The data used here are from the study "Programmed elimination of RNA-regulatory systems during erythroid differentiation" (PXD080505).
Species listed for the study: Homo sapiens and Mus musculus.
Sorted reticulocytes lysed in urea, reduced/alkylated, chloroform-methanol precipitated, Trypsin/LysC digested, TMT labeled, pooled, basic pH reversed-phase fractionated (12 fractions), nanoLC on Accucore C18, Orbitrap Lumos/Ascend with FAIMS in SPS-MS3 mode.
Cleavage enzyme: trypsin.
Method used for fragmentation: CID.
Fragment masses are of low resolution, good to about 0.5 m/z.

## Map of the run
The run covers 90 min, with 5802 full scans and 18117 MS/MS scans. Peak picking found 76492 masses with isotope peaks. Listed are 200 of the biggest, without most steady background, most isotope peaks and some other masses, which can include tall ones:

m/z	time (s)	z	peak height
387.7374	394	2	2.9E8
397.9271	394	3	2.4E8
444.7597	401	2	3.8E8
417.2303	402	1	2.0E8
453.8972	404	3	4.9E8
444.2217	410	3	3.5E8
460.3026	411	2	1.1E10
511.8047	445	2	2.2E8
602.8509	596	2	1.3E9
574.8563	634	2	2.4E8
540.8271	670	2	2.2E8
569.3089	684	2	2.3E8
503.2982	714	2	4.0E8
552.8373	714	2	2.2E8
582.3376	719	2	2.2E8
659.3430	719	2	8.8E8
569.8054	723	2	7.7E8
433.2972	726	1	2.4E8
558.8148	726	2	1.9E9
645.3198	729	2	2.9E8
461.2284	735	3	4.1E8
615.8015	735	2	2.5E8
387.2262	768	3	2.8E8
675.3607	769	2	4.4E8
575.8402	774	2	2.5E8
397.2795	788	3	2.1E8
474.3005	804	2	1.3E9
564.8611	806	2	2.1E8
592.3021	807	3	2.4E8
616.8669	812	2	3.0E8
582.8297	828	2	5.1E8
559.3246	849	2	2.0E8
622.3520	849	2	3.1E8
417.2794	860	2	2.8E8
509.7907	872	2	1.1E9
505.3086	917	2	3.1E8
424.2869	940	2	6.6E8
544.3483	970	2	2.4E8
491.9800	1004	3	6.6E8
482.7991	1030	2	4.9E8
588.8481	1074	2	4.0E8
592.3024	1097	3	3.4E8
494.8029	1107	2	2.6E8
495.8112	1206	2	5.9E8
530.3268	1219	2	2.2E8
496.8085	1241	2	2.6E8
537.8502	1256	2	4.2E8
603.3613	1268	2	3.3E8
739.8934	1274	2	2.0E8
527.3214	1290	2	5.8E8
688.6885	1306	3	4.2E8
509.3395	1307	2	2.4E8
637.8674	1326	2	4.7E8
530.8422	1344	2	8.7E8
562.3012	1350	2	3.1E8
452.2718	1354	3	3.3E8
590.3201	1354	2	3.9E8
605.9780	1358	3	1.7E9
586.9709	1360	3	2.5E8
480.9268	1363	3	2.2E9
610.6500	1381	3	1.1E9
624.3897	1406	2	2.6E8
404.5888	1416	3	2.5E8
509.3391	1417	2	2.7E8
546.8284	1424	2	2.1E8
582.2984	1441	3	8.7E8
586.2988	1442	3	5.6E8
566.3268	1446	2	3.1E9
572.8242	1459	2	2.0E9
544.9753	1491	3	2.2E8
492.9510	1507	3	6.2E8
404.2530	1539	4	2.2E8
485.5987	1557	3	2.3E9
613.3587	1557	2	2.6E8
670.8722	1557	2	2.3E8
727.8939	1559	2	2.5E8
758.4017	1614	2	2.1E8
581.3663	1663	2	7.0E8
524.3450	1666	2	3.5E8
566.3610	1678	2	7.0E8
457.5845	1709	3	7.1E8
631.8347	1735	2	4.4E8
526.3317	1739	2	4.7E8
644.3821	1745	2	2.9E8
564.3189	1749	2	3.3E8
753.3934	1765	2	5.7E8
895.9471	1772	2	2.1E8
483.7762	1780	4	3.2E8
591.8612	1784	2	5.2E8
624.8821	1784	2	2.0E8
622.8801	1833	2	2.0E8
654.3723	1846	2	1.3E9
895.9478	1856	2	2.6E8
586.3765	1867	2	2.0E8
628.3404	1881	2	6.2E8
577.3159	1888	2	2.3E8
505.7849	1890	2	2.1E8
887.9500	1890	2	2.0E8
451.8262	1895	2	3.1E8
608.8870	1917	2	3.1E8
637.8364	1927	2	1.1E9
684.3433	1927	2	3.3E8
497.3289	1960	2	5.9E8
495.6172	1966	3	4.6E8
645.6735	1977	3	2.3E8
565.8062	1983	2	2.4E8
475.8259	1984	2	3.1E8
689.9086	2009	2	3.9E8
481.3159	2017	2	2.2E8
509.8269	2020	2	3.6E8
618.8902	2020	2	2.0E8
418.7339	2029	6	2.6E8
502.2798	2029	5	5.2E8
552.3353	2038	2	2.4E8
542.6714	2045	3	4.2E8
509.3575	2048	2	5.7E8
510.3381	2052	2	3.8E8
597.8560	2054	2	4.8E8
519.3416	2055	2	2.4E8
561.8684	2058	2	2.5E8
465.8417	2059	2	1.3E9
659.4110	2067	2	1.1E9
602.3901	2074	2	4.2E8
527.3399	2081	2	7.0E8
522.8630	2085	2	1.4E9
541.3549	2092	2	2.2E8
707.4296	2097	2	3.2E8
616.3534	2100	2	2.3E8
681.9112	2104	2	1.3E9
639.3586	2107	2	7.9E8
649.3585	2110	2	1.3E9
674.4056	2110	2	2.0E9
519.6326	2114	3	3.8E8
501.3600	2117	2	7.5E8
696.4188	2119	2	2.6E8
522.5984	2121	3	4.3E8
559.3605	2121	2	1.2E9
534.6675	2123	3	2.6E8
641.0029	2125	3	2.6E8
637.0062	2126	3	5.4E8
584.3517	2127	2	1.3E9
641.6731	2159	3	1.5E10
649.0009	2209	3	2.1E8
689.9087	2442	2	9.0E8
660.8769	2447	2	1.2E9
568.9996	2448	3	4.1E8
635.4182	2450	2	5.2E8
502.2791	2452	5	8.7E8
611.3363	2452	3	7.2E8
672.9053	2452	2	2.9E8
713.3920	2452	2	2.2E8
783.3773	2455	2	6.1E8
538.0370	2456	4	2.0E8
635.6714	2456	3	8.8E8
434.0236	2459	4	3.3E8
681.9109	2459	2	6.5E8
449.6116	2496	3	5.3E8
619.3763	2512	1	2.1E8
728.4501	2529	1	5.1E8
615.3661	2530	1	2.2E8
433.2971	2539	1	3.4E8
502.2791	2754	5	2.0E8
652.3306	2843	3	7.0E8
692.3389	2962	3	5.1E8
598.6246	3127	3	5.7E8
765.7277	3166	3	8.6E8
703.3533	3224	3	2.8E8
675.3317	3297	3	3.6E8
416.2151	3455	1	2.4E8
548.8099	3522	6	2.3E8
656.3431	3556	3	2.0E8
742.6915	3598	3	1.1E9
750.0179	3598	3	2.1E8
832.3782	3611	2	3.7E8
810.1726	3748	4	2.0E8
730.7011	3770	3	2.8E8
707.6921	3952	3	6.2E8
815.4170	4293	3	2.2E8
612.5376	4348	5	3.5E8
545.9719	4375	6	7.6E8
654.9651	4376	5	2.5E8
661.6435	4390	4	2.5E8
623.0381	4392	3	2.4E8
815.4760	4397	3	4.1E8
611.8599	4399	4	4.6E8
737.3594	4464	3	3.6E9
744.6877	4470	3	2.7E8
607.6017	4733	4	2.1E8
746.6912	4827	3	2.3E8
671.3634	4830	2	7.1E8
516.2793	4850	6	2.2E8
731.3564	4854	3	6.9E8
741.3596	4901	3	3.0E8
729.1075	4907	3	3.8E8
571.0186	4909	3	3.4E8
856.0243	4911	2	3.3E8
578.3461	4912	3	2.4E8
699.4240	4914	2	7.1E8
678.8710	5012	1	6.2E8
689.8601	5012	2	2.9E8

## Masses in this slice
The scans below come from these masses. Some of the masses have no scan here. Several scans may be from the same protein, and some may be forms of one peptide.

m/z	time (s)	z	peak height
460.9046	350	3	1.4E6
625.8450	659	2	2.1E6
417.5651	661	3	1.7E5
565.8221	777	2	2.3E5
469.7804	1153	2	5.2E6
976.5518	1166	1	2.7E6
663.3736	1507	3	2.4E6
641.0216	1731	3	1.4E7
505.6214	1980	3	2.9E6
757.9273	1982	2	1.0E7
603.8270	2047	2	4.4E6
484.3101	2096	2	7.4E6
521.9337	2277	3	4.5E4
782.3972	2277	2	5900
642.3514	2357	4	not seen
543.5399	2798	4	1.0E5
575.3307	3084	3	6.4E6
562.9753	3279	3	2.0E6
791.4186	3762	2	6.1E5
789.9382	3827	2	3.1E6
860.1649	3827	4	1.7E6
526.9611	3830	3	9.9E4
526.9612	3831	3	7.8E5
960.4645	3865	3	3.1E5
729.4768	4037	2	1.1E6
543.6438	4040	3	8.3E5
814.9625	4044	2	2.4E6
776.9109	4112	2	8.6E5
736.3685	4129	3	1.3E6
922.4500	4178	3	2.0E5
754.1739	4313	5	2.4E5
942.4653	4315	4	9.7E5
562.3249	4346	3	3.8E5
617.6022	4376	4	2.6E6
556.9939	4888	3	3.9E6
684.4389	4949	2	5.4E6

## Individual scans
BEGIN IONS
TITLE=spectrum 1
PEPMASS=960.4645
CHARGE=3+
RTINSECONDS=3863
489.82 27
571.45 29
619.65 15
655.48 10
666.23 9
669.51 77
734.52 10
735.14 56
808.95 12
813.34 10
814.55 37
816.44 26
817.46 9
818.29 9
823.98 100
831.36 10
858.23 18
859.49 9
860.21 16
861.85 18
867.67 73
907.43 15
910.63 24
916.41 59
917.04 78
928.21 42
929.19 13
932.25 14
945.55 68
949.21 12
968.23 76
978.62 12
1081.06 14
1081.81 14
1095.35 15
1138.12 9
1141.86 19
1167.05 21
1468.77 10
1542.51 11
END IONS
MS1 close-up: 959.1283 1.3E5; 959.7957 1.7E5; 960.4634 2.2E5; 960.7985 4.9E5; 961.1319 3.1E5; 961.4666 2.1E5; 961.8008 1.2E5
Plausible peptides:
- [+229.1629]-YK[+229.1629]VEYPVMYSTDPENGHMFN (confidence 99%)
Peak labels: 489.82: b_4^2, 571.45: b_5^2, 669.51: b_7^2, 735.14: b_8^2, 816.44: b_9^2, 823.98: b_17^3, 831.36: y_7-NH3 or b_3-H2O, 860.21: b_10^2, 867.67: b_18^3, 910.63: b_11^2, 916.41: b_19^3, 945.55: y_8, 968.23: b_12^2, 978.62: b_4, 1081.06: b_14^2, 1138.12: b_15^2, 1141.86: b_5, 1167.05: b_16^2, 1468.77: b_8, 1542.51: y_13

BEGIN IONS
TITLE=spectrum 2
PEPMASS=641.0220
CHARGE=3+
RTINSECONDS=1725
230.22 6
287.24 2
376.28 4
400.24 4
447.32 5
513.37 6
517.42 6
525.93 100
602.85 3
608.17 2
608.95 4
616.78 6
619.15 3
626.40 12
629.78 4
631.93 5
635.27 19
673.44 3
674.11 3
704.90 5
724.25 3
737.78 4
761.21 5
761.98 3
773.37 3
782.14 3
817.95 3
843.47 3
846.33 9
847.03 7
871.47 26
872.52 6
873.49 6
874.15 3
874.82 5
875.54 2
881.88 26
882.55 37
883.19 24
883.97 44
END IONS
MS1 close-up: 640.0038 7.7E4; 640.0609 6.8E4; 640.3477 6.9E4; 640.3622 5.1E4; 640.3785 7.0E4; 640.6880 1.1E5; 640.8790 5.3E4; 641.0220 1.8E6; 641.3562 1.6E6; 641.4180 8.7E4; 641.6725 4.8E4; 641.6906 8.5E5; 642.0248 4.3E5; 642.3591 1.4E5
Plausible peptides: not identified

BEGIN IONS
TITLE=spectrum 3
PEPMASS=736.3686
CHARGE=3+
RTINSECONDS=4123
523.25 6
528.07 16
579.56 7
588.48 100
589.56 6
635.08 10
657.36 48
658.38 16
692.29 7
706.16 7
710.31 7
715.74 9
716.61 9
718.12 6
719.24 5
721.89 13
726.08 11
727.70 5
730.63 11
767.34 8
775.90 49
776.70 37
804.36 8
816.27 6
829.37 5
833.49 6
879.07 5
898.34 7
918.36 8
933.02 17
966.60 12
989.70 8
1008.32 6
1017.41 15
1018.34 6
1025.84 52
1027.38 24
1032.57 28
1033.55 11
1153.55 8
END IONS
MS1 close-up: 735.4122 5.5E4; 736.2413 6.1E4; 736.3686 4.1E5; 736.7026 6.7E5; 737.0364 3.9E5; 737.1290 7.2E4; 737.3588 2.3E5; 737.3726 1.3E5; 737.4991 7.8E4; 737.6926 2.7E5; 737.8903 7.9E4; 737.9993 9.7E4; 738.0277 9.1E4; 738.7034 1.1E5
Plausible peptides:
- [+229.1629]-LAQDFLDSQNLSAYNTR with a sodium ion in place of a proton (+21.982 Da) (unlocalised) (confidence 40%)
- other (confidence 60%)
Peak labels: 657.36: b_4, 658.38: b_4 13C, 692.29: b_10^2, 730.63: prec-H2O^3, 775.90: y_13^2, 804.36: b_5, 833.49: y_14^2, 933.02: y_16^2, 966.60: b_15^2, 1017.41: b_16^2, 1153.55: y_10

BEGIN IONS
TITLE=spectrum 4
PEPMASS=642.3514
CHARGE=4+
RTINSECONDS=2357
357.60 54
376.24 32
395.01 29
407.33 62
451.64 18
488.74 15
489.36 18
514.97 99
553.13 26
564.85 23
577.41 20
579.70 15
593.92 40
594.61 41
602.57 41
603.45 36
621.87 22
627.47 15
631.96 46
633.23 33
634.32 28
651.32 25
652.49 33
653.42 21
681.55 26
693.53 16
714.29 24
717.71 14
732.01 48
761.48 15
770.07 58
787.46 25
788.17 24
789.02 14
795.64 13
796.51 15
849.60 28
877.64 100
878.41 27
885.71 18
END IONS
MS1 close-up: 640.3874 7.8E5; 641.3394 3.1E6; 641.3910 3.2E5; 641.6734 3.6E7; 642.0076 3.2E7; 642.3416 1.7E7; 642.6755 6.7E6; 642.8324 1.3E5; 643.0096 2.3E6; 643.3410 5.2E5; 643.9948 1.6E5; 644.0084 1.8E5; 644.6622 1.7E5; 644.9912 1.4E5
Plausible peptides:
- [+229.1629]-ESMHVYQTVPHPGIQGSLK[+229.1629] (confidence 99%)
Peak labels: 357.60: b_4^2, 376.24: y_1, 407.33: b_5^2, 489.36: y_2, 514.97: y_8^2, 577.41: b_3, 631.96: y_10^2, 633.23: y_4, 681.55: y_11^2, 714.29: b_4, 732.01: y_12^2, 761.48: y_5, 770.07: b_11^2, 877.64: y_14^2

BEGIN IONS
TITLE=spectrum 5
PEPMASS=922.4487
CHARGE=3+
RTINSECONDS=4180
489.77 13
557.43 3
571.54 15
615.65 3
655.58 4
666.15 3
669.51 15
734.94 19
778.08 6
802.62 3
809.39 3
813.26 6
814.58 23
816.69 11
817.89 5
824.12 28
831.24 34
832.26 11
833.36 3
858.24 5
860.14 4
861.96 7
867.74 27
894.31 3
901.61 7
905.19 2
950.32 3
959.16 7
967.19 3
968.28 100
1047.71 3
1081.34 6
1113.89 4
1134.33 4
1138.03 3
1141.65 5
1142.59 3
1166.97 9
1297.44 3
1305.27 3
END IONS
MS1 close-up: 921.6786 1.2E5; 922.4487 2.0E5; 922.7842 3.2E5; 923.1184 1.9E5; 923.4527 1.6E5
Against scan 1, the neutral mass is about 114.05 Da lighter. Recurring here: that scan's b_8^2, b_9^2, b_10^2, b_12^2, b_15^2, b_16^2, b_17^3 and b_18^3. Shifted by that mass: scan 1's y_8 to 831.24 (y_7 here).
Plausible peptides:
- [+229.1629]-YK[+229.1629]VEYPVMYSTDPENGHMF (confidence 99%)
Peak labels: 489.77: b_4^2, 571.54: b_5^2, 669.51: b_7^2, 734.94: b_8^2, 816.69: b_9^2, 824.12: b_17^3, 831.24: y_7, 832.26: y_7 13C, 860.14: b_10^2, 867.74: b_18^3, 894.31: y_15^2, 968.28: b_12^2, 1134.33: y_10, 1138.03: b_15^2, 1141.65: b_5, 1142.59: b_5 13C, 1166.97: b_16^2, 1297.44: y_11

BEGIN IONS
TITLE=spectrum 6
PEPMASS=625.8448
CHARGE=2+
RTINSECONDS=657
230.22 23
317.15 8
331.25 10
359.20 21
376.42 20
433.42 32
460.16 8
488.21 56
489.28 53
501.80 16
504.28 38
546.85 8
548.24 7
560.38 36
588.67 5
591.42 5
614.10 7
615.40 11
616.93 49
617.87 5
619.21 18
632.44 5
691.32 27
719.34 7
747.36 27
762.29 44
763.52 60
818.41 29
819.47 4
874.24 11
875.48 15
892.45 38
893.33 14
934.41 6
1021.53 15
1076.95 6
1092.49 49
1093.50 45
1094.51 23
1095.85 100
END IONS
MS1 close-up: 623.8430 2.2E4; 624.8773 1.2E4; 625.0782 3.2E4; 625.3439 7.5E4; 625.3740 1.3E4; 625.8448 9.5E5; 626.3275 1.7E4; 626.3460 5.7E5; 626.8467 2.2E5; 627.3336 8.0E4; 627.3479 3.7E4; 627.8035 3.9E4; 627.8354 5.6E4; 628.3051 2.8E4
Plausible peptides:
- [+229.1629]-EEMQAGK[+229.1629] (confidence 99%)
Peak labels: 317.15: y_4^2, 331.25: a_1, 359.20: b_1, 376.42: y_1, 433.42: y_2, 460.16: a_2, 488.21: b_2, 504.28: y_3, 591.42: a_3, 615.40: y_4-NH3, 616.93: prec-H2O^2, 619.21: b_3, 632.44: y_4, 719.34: a_4, 747.36: b_4, 763.52: y_5, 818.41: b_5, 819.47: b_5 13C, 875.48: b_6, 892.45: y_6, 893.33: y_6 13C

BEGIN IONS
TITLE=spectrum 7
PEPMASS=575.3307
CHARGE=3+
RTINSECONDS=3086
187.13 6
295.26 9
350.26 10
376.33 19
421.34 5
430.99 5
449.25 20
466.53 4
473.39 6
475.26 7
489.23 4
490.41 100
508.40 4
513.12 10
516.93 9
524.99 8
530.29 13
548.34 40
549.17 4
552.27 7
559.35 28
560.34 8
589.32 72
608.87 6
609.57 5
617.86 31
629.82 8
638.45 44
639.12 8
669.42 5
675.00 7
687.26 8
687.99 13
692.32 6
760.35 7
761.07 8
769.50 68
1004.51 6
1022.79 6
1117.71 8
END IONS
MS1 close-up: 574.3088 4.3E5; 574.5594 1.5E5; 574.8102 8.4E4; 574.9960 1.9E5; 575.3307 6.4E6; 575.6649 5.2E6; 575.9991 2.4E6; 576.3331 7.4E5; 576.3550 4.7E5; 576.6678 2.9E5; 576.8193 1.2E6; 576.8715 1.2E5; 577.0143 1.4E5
Plausible peptides:
- SVYVVGSATASLVNK[+229.1629] (confidence 99%)
Peak labels: 187.13: b_2, 295.26: y_3^2, 350.26: b_3, 376.33: y_1, 421.34: a_4, 430.99: y_6^2, 449.25: b_4, 490.41: y_2, 516.93: y_8^2, 530.29: b_5-H2O, 548.34: b_5, 549.17: b_5 13C, 559.35: b_12-H2O^2, 589.32: y_3, 608.87: b_13-H2O^2, 617.86: b_13^2, 638.45: y_11^2, 675.00: b_14^2, 687.99: y_12^2, 692.32: b_7, 769.50: y_13^2, 1004.51: b_11-H2O, 1117.71: b_12-H2O

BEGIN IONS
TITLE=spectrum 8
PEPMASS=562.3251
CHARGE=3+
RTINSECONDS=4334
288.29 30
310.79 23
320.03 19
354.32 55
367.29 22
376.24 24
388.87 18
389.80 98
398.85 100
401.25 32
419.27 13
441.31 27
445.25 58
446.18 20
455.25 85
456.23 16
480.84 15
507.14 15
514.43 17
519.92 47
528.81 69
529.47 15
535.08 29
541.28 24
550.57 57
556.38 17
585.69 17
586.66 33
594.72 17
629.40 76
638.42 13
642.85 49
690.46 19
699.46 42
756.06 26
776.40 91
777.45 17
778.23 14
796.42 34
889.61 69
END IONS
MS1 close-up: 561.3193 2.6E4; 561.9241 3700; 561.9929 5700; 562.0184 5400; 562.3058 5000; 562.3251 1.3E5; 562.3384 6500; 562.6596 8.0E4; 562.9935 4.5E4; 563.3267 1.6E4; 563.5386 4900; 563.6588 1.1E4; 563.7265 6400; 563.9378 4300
Plausible peptides:
- [+229.1629]-HIGTSAIM[+15.9949]DLLLR (confidence 65%)
- [+229.1629]-HIGTSALM[+15.9949]DLLLR (confidence 35%)
Peak labels (top candidate): 288.29: y_2, 367.29: b_1, 388.87: y_6^2, 398.85: b_6^2, 401.25: y_3, 445.25: y_7^2, 455.25: b_7^2, 480.84: y_8^2, 514.43: y_4, 519.92: b_8-H2O^2, 528.81: b_8^2, 556.38: prec-H2O^3, 586.66: b_9^2, 629.40: y_5, 638.42: b_4, 642.85: b_10^2, 690.46: b_11-H2O^2, 699.46: b_11^2, 756.06: b_12^2, 776.40: y_6, 777.45: y_6 13C, 796.42: b_6, 889.61: y_7

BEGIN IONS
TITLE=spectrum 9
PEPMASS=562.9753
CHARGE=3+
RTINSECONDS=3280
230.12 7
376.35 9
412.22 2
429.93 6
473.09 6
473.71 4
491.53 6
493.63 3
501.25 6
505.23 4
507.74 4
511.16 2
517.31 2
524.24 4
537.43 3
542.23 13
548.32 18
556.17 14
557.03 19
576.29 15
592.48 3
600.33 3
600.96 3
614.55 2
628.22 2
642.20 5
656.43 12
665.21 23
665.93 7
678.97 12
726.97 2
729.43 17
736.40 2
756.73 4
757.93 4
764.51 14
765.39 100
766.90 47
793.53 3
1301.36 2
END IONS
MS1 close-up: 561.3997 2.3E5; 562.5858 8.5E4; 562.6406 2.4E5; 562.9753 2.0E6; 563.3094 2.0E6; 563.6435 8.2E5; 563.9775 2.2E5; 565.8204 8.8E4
Plausible peptides:
- [+229.1629]-TGLLQSMEAEK[+229.1629], carrying a sodium ion in place of a proton (+21.982 Da) at an undetermined site (confidence 90%)
Peak labels: 376.35: y_1, 429.93: y_5^2, 501.25: b_3, 505.23: y_2, 537.43: y_7^2, 556.17: b_8^2, 557.03: prec-H2O^3, 576.29: y_3, 614.55: b_4, 656.43: b_10^2, 678.97: y_10^2

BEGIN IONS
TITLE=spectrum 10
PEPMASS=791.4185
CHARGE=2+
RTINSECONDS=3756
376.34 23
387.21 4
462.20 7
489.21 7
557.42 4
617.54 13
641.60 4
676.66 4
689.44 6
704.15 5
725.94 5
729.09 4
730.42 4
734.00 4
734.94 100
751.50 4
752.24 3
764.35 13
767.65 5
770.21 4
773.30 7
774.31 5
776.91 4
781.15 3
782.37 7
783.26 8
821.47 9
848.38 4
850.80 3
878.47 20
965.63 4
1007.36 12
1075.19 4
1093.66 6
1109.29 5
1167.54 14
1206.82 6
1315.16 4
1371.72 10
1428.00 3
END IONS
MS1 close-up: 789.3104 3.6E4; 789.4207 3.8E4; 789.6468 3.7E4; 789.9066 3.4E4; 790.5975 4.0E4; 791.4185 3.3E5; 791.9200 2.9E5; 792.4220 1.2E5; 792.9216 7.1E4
Plausible peptides:
- IPGFC[+57.0215]EGGFQIK[+229.1629] (confidence 99%)
Peak labels: 376.34: y_1, 387.21: a_4, 489.21: y_2, 617.54: y_3, 704.15: b_6, 734.94: y_11^2, 764.35: y_4, 782.37: prec-H2O^2, 821.47: y_5, 878.47: y_6, 1007.36: y_7, 1093.66: b_10, 1167.54: y_8, 1371.72: y_10

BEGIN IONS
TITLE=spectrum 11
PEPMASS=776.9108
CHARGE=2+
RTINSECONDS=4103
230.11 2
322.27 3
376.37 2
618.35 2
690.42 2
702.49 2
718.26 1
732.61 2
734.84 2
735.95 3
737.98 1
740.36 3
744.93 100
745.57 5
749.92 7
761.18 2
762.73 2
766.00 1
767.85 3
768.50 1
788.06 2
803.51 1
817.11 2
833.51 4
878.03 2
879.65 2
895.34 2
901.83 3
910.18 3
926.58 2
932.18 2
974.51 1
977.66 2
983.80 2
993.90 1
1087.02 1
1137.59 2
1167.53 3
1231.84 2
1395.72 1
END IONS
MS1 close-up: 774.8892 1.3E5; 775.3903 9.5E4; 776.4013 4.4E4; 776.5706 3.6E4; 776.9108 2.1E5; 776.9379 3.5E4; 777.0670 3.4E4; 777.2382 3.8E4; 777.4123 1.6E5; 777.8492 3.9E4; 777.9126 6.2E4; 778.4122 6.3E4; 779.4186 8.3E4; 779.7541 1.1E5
Plausible peptides:
- [+229.1629]-AM[+15.9949]VQQWLEFR (confidence 90%)
Peak labels: 322.27: y_2, 767.85: prec-H2O^2

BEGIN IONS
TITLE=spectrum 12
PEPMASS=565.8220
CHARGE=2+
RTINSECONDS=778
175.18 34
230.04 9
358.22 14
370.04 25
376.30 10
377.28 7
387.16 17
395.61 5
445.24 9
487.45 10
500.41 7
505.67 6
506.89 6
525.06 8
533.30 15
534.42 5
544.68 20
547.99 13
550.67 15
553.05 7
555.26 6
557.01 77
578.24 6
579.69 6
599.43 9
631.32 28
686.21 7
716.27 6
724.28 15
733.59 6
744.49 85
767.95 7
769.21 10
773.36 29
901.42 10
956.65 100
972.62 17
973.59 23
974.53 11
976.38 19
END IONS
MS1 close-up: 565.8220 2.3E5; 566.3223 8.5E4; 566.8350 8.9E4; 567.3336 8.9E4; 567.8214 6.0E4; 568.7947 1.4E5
Plausible peptides:
- [+229.1629]-QSSVIPDR (confidence 99%)
Peak labels: 175.18: y_1, 358.22: b_1, 387.16: y_3, 445.24: b_2, 500.41: y_4, 557.01: prec-H2O^2, 599.43: y_5, 631.32: b_4, 744.49: b_5, 773.36: y_7, 956.65: b_7

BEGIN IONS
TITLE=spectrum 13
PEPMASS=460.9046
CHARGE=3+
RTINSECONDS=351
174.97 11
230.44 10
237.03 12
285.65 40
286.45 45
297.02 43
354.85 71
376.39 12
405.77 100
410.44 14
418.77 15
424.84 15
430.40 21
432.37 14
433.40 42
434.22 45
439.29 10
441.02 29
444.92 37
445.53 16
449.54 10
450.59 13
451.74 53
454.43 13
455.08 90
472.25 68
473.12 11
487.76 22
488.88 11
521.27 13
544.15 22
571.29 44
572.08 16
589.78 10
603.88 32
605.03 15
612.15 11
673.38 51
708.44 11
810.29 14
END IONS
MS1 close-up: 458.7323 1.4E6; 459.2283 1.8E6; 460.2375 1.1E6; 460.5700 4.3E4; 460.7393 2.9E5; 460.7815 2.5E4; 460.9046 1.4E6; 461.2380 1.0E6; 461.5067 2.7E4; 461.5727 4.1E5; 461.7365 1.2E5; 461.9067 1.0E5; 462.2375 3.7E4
Plausible peptides:
- [+229.1629]-GASVEHVC[+57.0215]HR (confidence 98%)
Peak labels: 174.97: y_1, 237.03: y_5^3 or y_3^2, 286.45: y_4^2, 354.85: y_5^2, 405.77: b_6^2, 410.44: y_6-H2O^2, 472.25: y_3, 473.12: y_3 13C, 544.15: b_4, 571.29: y_4, 603.88: b_9^2, 673.38: b_5, 708.44: y_5, 810.29: b_6

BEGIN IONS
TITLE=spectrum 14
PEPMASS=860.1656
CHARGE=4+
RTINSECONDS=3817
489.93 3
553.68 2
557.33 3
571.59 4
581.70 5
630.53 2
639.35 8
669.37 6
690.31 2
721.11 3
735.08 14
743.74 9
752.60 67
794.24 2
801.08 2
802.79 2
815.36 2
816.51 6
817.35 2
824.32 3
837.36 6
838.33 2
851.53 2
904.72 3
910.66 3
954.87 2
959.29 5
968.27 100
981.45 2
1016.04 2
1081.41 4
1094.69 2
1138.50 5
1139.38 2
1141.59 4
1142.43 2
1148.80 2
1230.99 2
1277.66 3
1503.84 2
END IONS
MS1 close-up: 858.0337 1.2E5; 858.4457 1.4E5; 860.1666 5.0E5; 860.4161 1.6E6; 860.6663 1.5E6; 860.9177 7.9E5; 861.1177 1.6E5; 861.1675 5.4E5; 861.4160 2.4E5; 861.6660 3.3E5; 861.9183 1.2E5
Relative to scan 1, the neutral mass is about 558.26 Da heavier. The peaks in common include scan 1's b_4^2, b_5, b_5^2, b_7^2, b_8^2, b_9^2, b_11^2 and b_15^2.
Plausible peptides:
- [+229.1629]-YK[+229.1629]VEYPVMYSTDPEN[+0.9840]GHMFNC[+57.0215]IQR (confidence 95%)
Peak labels: 489.93: b_4^2, 571.59: b_5^2, 581.70: y_9^2, 639.35: y_10^2, 669.37: b_7^2, 690.31: y_5, 735.08: b_8^2, 743.74: y_12-NH3^2 or y_12-H2O^2, 752.60: y_12^2, 816.51: b_9^2, 837.36: y_6, 838.33: y_6 13C, 910.66: b_11^2, 968.27: y_7 or b_12^2, 1138.50: b_15^2, 1141.59: b_5, 1142.43: b_5 13C, 1148.80: y_19^2, 1277.66: y_10

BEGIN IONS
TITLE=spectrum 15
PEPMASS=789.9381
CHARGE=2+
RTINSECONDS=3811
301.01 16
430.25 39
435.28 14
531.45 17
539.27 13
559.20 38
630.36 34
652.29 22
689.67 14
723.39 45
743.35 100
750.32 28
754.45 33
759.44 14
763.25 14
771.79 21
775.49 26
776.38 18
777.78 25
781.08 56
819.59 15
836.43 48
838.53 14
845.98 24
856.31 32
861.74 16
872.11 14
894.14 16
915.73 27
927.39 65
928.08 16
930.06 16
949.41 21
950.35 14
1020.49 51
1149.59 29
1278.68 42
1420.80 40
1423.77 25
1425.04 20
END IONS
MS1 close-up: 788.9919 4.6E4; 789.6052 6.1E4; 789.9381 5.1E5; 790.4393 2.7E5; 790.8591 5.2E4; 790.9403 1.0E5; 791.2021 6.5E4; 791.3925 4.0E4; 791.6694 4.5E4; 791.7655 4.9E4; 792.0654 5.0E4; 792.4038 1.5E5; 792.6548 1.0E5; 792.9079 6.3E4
Plausible peptides:
- [+229.1629]-AEEAIIALSNYR (confidence 99%)
Peak labels: 430.25: b_2, 539.27: y_4, 559.20: b_3, 630.36: b_4, 652.29: y_5, 723.39: y_6, 743.35: b_5, 781.08: prec-H2O^2, 836.43: y_7, 838.53: b_6-H2O, 856.31: b_6, 927.39: b_7, 949.41: y_8, 950.35: y_8 13C, 1020.49: y_9, 1149.59: y_10, 1278.68: y_11

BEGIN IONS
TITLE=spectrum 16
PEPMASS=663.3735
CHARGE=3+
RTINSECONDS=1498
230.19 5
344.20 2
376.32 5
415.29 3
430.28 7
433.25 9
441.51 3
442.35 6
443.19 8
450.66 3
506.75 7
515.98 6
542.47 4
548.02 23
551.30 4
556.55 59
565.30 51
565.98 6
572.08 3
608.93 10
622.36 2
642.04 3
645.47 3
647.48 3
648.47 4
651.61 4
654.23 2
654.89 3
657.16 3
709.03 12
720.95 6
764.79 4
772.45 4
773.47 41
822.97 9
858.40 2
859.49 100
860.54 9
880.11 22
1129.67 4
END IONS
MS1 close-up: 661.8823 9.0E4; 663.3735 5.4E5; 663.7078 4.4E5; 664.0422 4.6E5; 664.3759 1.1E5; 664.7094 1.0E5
Plausible peptides:
- TQNVEVTK[+229.1629]PDVDGK[+229.1629] (confidence 99%)
Peak labels: 230.19: b_2, 344.20: b_3, 376.32: y_1, 430.28: y_6^2, 433.25: y_2, 443.19: b_4, 548.02: y_3, 556.55: b_8-H2O^2, 565.30: b_8^2, 608.93: y_7^2, 647.48: y_4, 654.23: b_6-NH3, 709.03: y_9^2, 720.95: b_11^2, 772.45: b_7, 773.47: y_10^2, 822.97: y_11^2, 859.49: y_6, 860.54: y_6 13C, 880.11: y_12^2, 1129.67: b_8

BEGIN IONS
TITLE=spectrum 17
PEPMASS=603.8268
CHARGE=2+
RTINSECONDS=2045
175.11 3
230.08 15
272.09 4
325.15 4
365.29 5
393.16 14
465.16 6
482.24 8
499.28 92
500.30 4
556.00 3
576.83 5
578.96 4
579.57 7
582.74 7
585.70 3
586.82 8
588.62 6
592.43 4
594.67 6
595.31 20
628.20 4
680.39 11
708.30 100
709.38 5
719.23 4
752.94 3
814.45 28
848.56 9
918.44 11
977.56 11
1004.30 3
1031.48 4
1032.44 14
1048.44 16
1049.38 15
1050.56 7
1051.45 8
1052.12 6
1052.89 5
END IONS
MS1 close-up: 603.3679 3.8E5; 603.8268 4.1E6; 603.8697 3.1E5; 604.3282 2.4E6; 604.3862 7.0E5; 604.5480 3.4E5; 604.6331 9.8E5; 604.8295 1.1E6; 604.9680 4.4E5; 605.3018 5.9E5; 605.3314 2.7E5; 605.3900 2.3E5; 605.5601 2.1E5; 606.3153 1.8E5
Plausible peptides:
- [+229.1629]-YWEPLNR (confidence 99%)
Peak labels: 175.11: y_1, 272.09: y_2-NH3, 365.29: a_1, 393.16: b_1, 482.24: y_4-NH3, 499.28: y_4, 500.30: y_4 13C, 628.20: y_5, 680.39: a_3, 708.30: b_3, 709.38: b_3 13C, 814.45: y_6, 918.44: b_5, 1032.44: b_6

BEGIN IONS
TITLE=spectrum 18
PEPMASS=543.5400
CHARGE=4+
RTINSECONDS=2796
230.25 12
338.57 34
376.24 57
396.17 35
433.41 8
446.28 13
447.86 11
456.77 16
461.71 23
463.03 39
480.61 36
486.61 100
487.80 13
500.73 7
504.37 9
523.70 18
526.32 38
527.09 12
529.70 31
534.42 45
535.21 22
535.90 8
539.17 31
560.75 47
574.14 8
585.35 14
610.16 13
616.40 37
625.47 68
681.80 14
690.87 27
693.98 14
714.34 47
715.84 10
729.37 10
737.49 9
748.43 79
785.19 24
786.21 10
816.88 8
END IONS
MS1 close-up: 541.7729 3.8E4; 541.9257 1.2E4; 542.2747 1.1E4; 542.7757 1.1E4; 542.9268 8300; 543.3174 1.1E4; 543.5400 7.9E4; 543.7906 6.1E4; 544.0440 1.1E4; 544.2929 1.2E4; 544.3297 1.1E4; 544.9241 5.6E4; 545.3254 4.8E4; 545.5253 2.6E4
Plausible peptides:
- [+229.1629]-ILEEAHELSEDHYK[+229.1629] (confidence 99%)
Peak labels: 376.24: y_1, 396.17: y_4^2, 461.71: b_6^2, 463.03: y_9^3, 486.61: y_10^3, 504.37: y_6^2, 526.32: b_7^2, 529.70: y_11^3, 560.75: y_7^2, 585.35: b_3, 625.47: y_8^2, 681.80: b_10-H2O^2, 690.87: b_10^2, 693.98: y_9^2, 714.34: b_4, 729.37: y_10^2, 748.43: b_11^2, 816.88: b_12^2

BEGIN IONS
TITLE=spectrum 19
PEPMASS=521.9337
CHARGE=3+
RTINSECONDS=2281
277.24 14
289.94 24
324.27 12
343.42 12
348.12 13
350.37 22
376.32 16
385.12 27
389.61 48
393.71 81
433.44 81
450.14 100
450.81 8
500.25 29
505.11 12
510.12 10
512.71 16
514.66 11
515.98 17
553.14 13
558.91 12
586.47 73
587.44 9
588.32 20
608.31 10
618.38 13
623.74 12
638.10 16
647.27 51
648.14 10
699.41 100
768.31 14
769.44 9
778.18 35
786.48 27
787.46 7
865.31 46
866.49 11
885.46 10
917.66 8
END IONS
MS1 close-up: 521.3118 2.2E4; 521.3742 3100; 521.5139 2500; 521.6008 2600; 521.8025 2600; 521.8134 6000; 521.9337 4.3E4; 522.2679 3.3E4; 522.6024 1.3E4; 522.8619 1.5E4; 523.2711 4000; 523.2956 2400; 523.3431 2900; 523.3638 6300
Plausible peptides:
- [+229.1629]-IDQISMEEVDR (confidence 99%)
Peak labels: 289.94: y_2, 324.27: y_5^2, 343.42: b_1, 389.61: y_6^2, 393.71: b_5^2, 433.44: y_7^2, 450.14: b_6-H2O^2, 500.25: y_4-H2O, 515.98: prec-H2O^3, 586.47: b_3, 587.44: b_3 13C, 588.32: b_8^2, 638.10: b_9^2, 647.27: y_5, 648.14: y_5 13C, 699.41: b_4, 778.18: y_6, 786.48: b_5, 787.46: b_5 13C, 865.31: y_7, 866.49: y_7 13C, 917.66: b_6

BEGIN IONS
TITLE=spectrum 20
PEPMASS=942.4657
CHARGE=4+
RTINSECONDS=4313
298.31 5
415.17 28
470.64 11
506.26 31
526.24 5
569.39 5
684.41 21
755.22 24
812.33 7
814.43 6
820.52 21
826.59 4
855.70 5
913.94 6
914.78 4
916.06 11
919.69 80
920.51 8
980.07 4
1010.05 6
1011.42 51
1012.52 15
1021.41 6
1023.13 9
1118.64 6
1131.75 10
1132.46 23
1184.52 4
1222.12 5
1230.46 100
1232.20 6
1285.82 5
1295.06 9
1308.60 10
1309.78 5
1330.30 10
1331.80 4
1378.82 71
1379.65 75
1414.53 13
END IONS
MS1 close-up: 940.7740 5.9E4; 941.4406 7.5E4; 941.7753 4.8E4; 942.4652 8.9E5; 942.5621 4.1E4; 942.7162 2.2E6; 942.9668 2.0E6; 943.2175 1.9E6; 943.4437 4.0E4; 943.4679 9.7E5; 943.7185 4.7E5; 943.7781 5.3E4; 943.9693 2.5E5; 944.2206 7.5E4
Plausible peptides:
- [+229.1629]-GQPGDQQAPAEPVPFHTQPFSHYGQALC[+57.0215]VAFR (confidence 90%)
Peak labels: 415.17: b_2, 470.64: b_7^2, 506.26: b_8^2, 569.39: b_4, 684.41: b_5, 755.22: y_19^3, 812.33: b_6, 820.52: y_21^3, 916.06: b_23^3, 919.69: y_24^3, 1010.05: y_17^2, 1011.42: b_8, 1012.52: b_8 13C, 1021.41: y_9, 1132.46: y_19^2, 1184.52: y_10, 1230.46: y_21^2, 1295.06: y_22^2, 1308.60: b_11, 1309.78: b_11 13C, 1330.30: y_23^2, 1378.82: y_24^2, 1414.53: y_25^2

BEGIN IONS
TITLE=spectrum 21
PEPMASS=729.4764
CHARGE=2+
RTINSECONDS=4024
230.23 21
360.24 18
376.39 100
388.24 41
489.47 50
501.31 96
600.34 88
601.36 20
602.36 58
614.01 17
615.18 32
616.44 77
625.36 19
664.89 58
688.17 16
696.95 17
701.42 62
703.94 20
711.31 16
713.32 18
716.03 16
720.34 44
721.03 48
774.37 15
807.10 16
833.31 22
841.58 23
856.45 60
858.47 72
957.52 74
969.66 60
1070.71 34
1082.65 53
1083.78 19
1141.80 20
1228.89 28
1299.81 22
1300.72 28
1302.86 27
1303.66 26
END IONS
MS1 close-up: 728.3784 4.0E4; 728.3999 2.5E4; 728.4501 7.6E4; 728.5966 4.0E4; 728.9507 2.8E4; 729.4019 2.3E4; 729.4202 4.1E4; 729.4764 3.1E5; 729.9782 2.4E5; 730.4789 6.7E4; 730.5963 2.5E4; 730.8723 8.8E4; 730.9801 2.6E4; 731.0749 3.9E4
Plausible peptides:
- [+229.1629]-SALVQQLIK[+229.1629] (confidence 99%)
Peak labels: 360.24: a_2, 376.39: y_1, 388.24: b_2, 489.47: y_2, 501.31: b_3, 600.34: b_4, 601.36: b_4 13C, 602.36: y_3, 711.31: b_5-NH3, 713.32: y_4-NH3, 720.34: prec-H2O^2, 841.58: y_5-NH3, 856.45: b_6, 858.47: y_5, 957.52: y_6, 969.66: b_7, 1070.71: y_7, 1082.65: b_8, 1083.78: b_8 13C, 1141.80: y_8

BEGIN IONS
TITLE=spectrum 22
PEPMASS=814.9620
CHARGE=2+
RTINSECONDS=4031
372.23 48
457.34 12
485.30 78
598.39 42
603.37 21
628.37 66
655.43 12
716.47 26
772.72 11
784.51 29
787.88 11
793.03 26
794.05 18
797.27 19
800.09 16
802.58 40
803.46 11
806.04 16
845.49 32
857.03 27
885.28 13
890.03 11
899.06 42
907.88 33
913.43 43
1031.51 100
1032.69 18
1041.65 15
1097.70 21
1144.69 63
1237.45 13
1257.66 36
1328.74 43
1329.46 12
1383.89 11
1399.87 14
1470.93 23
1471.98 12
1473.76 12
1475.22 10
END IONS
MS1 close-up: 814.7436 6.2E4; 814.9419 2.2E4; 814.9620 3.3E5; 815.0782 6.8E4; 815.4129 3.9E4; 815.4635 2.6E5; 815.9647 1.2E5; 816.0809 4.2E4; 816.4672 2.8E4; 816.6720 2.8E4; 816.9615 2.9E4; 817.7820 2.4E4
Plausible peptides:
- [+229.1629]-AALLGEELASAAGAR (confidence 99%)
Peak labels: 372.23: b_2, 457.34: a_3, 485.30: b_3, 598.39: b_4, 603.37: y_7, 655.43: b_5, 716.47: y_8, 784.51: b_6, 806.04: prec-H2O^2, 845.49: y_9, 913.43: b_7, 1031.51: y_11, 1032.69: y_11 13C, 1097.70: b_9, 1144.69: y_12, 1257.66: y_13, 1328.74: y_14, 1383.89: b_13

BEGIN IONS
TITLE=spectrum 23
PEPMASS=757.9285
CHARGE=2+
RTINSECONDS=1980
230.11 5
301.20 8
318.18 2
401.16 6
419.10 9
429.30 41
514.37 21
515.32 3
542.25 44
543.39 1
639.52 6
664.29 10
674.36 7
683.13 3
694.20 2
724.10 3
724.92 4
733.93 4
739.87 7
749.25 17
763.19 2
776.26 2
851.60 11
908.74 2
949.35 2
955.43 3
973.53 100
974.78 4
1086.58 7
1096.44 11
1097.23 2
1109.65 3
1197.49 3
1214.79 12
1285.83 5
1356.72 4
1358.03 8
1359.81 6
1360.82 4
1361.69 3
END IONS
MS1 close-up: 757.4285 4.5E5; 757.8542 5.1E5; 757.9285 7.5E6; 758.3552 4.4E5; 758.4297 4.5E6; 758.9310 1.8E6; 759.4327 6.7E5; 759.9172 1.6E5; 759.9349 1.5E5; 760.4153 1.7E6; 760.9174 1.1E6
Plausible peptides:
- [+229.1629]-AQIPIVGSNGSSR (confidence 99%)
Peak labels: 301.20: b_1, 401.16: a_2, 429.30: b_2, 514.37: a_3, 542.25: b_3, 543.39: b_3 13C, 639.52: b_4, 664.29: y_7, 749.25: prec-H2O^2, 851.60: b_6, 955.43: y_10-H2O, 973.53: y_10, 1086.58: y_11, 1109.65: b_9, 1214.79: y_12

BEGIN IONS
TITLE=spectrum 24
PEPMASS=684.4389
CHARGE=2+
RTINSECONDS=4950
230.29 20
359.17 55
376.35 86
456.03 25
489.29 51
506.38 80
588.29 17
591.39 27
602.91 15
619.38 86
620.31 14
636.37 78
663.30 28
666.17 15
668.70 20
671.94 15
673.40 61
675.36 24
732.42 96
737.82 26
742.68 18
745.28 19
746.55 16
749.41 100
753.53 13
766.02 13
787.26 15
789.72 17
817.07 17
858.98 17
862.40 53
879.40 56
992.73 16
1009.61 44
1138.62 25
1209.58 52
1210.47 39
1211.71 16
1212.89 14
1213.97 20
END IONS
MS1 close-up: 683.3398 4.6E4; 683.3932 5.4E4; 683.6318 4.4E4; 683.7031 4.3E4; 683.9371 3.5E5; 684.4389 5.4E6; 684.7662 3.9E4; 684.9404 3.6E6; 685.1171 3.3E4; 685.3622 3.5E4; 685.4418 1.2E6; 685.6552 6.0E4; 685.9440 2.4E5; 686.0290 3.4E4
Plausible peptides:
- [+229.1629]-EFIIFLK[+229.1629] (confidence 99%)
Peak labels: 359.17: b_1, 376.35: y_1, 489.29: y_2, 506.38: b_2, 591.39: a_3, 619.38: b_3, 620.31: b_3 13C, 636.37: y_3, 675.36: prec-H2O^2, 732.42: b_4, 749.41: y_4, 862.40: y_5, 879.40: b_5, 992.73: b_6 or y_6-NH3, 1009.61: y_6

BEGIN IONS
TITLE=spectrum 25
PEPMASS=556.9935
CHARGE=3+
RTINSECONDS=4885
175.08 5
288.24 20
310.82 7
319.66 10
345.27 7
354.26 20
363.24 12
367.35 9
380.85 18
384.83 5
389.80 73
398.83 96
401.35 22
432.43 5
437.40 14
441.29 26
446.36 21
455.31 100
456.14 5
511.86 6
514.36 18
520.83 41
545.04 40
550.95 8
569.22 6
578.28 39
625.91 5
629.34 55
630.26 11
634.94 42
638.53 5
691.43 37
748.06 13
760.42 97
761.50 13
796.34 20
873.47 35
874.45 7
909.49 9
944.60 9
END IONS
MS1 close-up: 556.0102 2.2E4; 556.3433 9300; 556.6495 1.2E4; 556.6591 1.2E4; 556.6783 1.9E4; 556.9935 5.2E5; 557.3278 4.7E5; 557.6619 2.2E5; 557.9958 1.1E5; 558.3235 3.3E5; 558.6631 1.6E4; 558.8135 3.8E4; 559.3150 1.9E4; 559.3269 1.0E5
Plausible peptides:
- [+229.1629]-HIGTSAIMDLLLR (confidence 65%)
- [+229.1629]-HIGTSALMDLLLR (confidence 35%)
Peak labels (top candidate): 175.08: y_1, 288.24: y_2, 319.66: b_4^2, 363.24: b_5^2, 367.35: b_1, 380.85: y_6^2, 389.80: b_6-H2O^2, 398.83: b_6^2, 401.35: y_3, 437.40: y_7^2, 446.36: b_7-H2O^2, 455.31: b_7^2, 511.86: b_8-H2O^2, 514.36: y_4, 520.83: b_8^2, 550.95: prec-H2O^3, 569.22: b_9-H2O^2, 578.28: b_9^2, 625.91: b_10-H2O^2, 629.34: y_5, 630.26: y_5 13C, 634.94: b_10^2, 638.53: b_4, 691.43: b_11^2, 748.06: b_12^2, 760.42: y_6, 761.50: y_6 13C, 796.34: b_6, 873.47: y_7, 874.45: y_7 13C, 909.49: b_7, 944.60: y_8

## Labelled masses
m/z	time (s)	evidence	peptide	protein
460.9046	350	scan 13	[+229.1629]-GASVEHVC[+57.0215]HR	Drg2
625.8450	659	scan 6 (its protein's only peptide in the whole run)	[+229.1629]-EEMQAGK[+229.1629]	Cnot4 (rests on one peptide)
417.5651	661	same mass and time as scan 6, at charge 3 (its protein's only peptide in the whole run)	[+229.1629]-EEMQAGK[+229.1629]	Cnot4 (rests on one peptide)
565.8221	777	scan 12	[+229.1629]-QSSVIPDR	Pnpo
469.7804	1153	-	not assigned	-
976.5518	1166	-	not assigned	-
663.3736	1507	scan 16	TQNVEVTK[+229.1629]PDVDGK[+229.1629]	Cd2ap
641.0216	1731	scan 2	not assigned	-
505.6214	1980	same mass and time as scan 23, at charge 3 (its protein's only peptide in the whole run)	[+229.1629]-AQIPIVGSNGSSR	Slc6a9 (rests on one peptide)
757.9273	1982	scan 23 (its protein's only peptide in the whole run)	[+229.1629]-AQIPIVGSNGSSR	Slc6a9 (rests on one peptide)
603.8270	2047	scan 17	[+229.1629]-YWEPLNR	Pnpo
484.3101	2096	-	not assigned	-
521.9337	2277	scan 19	[+229.1629]-IDQISMEEVDR	Drg2
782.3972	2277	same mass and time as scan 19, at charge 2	[+229.1629]-IDQISMEEVDR	Drg2
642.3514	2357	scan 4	[+229.1629]-ESMHVYQTVPHPGIQGSLK[+229.1629]	Uros
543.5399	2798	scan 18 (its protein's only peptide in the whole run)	[+229.1629]-ILEEAHELSEDHYK[+229.1629]	Sos1 (rests on one peptide)
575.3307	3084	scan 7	SVYVVGSATASLVNK[+229.1629]	Uros
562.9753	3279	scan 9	[+229.1629]-TGLLQSMEAEK[+229.1629], carrying a sodium ion in place of a proton (+21.982 Da) at an undetermined site	Calcoco1
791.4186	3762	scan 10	IPGFC[+57.0215]EGGFQIK[+229.1629]	Serinc3
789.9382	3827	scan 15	[+229.1629]-AEEAIIALSNYR	Mtmr3
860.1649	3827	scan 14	[+229.1629]-YK[+229.1629]VEYPVMYSTDPEN[+0.9840]GHMFNC[+57.0215]IQR	Mgst3
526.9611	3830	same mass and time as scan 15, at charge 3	[+229.1629]-AEEAIIALSNYR	Mtmr3
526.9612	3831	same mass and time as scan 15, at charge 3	[+229.1629]-AEEAIIALSNYR	Mtmr3
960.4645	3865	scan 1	[+229.1629]-YK[+229.1629]VEYPVMYSTDPENGHMFN	Mgst3
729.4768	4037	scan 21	[+229.1629]-SALVQQLIK[+229.1629]	Ppp6r3
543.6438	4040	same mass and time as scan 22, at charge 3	[+229.1629]-AALLGEELASAAGAR	Calcoco1
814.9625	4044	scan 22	[+229.1629]-AALLGEELASAAGAR	Calcoco1
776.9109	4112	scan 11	[+229.1629]-AM[+15.9949]VQQWLEFR	Eef1e1
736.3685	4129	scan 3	[+229.1629]-LAQDFLDSQNLSAYNTR, carrying a sodium ion in place of a proton (+21.982 Da) at an undetermined site (only a guess)	Dpp3, if the peptide is right
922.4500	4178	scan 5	[+229.1629]-YK[+229.1629]VEYPVMYSTDPENGHMF	Mgst3
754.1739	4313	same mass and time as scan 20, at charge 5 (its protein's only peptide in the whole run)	[+229.1629]-GQPGDQQAPAEPVPFHTQPFSHYGQALC[+57.0215]VAFR	Rnpep (rests on one peptide)
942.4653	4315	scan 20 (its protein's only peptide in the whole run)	[+229.1629]-GQPGDQQAPAEPVPFHTQPFSHYGQALC[+57.0215]VAFR	Rnpep (rests on one peptide)
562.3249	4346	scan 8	[+229.1629]-HIGTSAIM[+15.9949]DLLLR (I or L uncertain)	Ppp6r3 (or a close relative)
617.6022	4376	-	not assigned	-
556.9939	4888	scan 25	[+229.1629]-HIGTSAIMDLLLR (I or L uncertain)	Ppp6r3 (or a close relative)
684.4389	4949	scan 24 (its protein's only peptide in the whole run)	[+229.1629]-EFIIFLK[+229.1629]	UPF0538 protein C2orf76 homolog (Q9CRW3) (rests on one peptide)

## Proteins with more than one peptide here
- Scans 1, 5 and 14: 3 peptides of Glutathione S-transferase 3, mitochondrial (Mgst3, Q9CPU4). These scans cover residues 36-59 of its 153 residues.
- Scans 4 and 7: 2 peptides of Uroporphyrinogen-III synthase (Uros, P51163). These scans cover residues 95-109 and 163-181 of its 265 residues.
- Scans 8, 21 and 25: 2 peptides of Serine/threonine-protein phosphatase 6 regulatory subunit 3 (Ppp6r3, Q922D4). These scans cover residues 156-168 and 478-486 of its 844 residues. 1 of the peptides could also come from a close relative.
- Scans 9 and 22: 2 peptides of Calcium-binding and coiled-coil domain-containing protein 1 (Calcoco1, Q8CGU1). These scans cover residues 359-373 and 413-423 of its 691 residues.
- Scans 12 and 17: 2 peptides of Pyridoxine-5'-phosphate oxidase (Pnpo, Q91XF0). These scans cover residues 132-138 and 174-181 of its 261 residues.
- Scans 13 and 19: 2 peptides of Developmentally-regulated GTP-binding protein 2 (Drg2, Q9QXB9). These scans cover residues 248-258 and 312-321 of its 364 residues.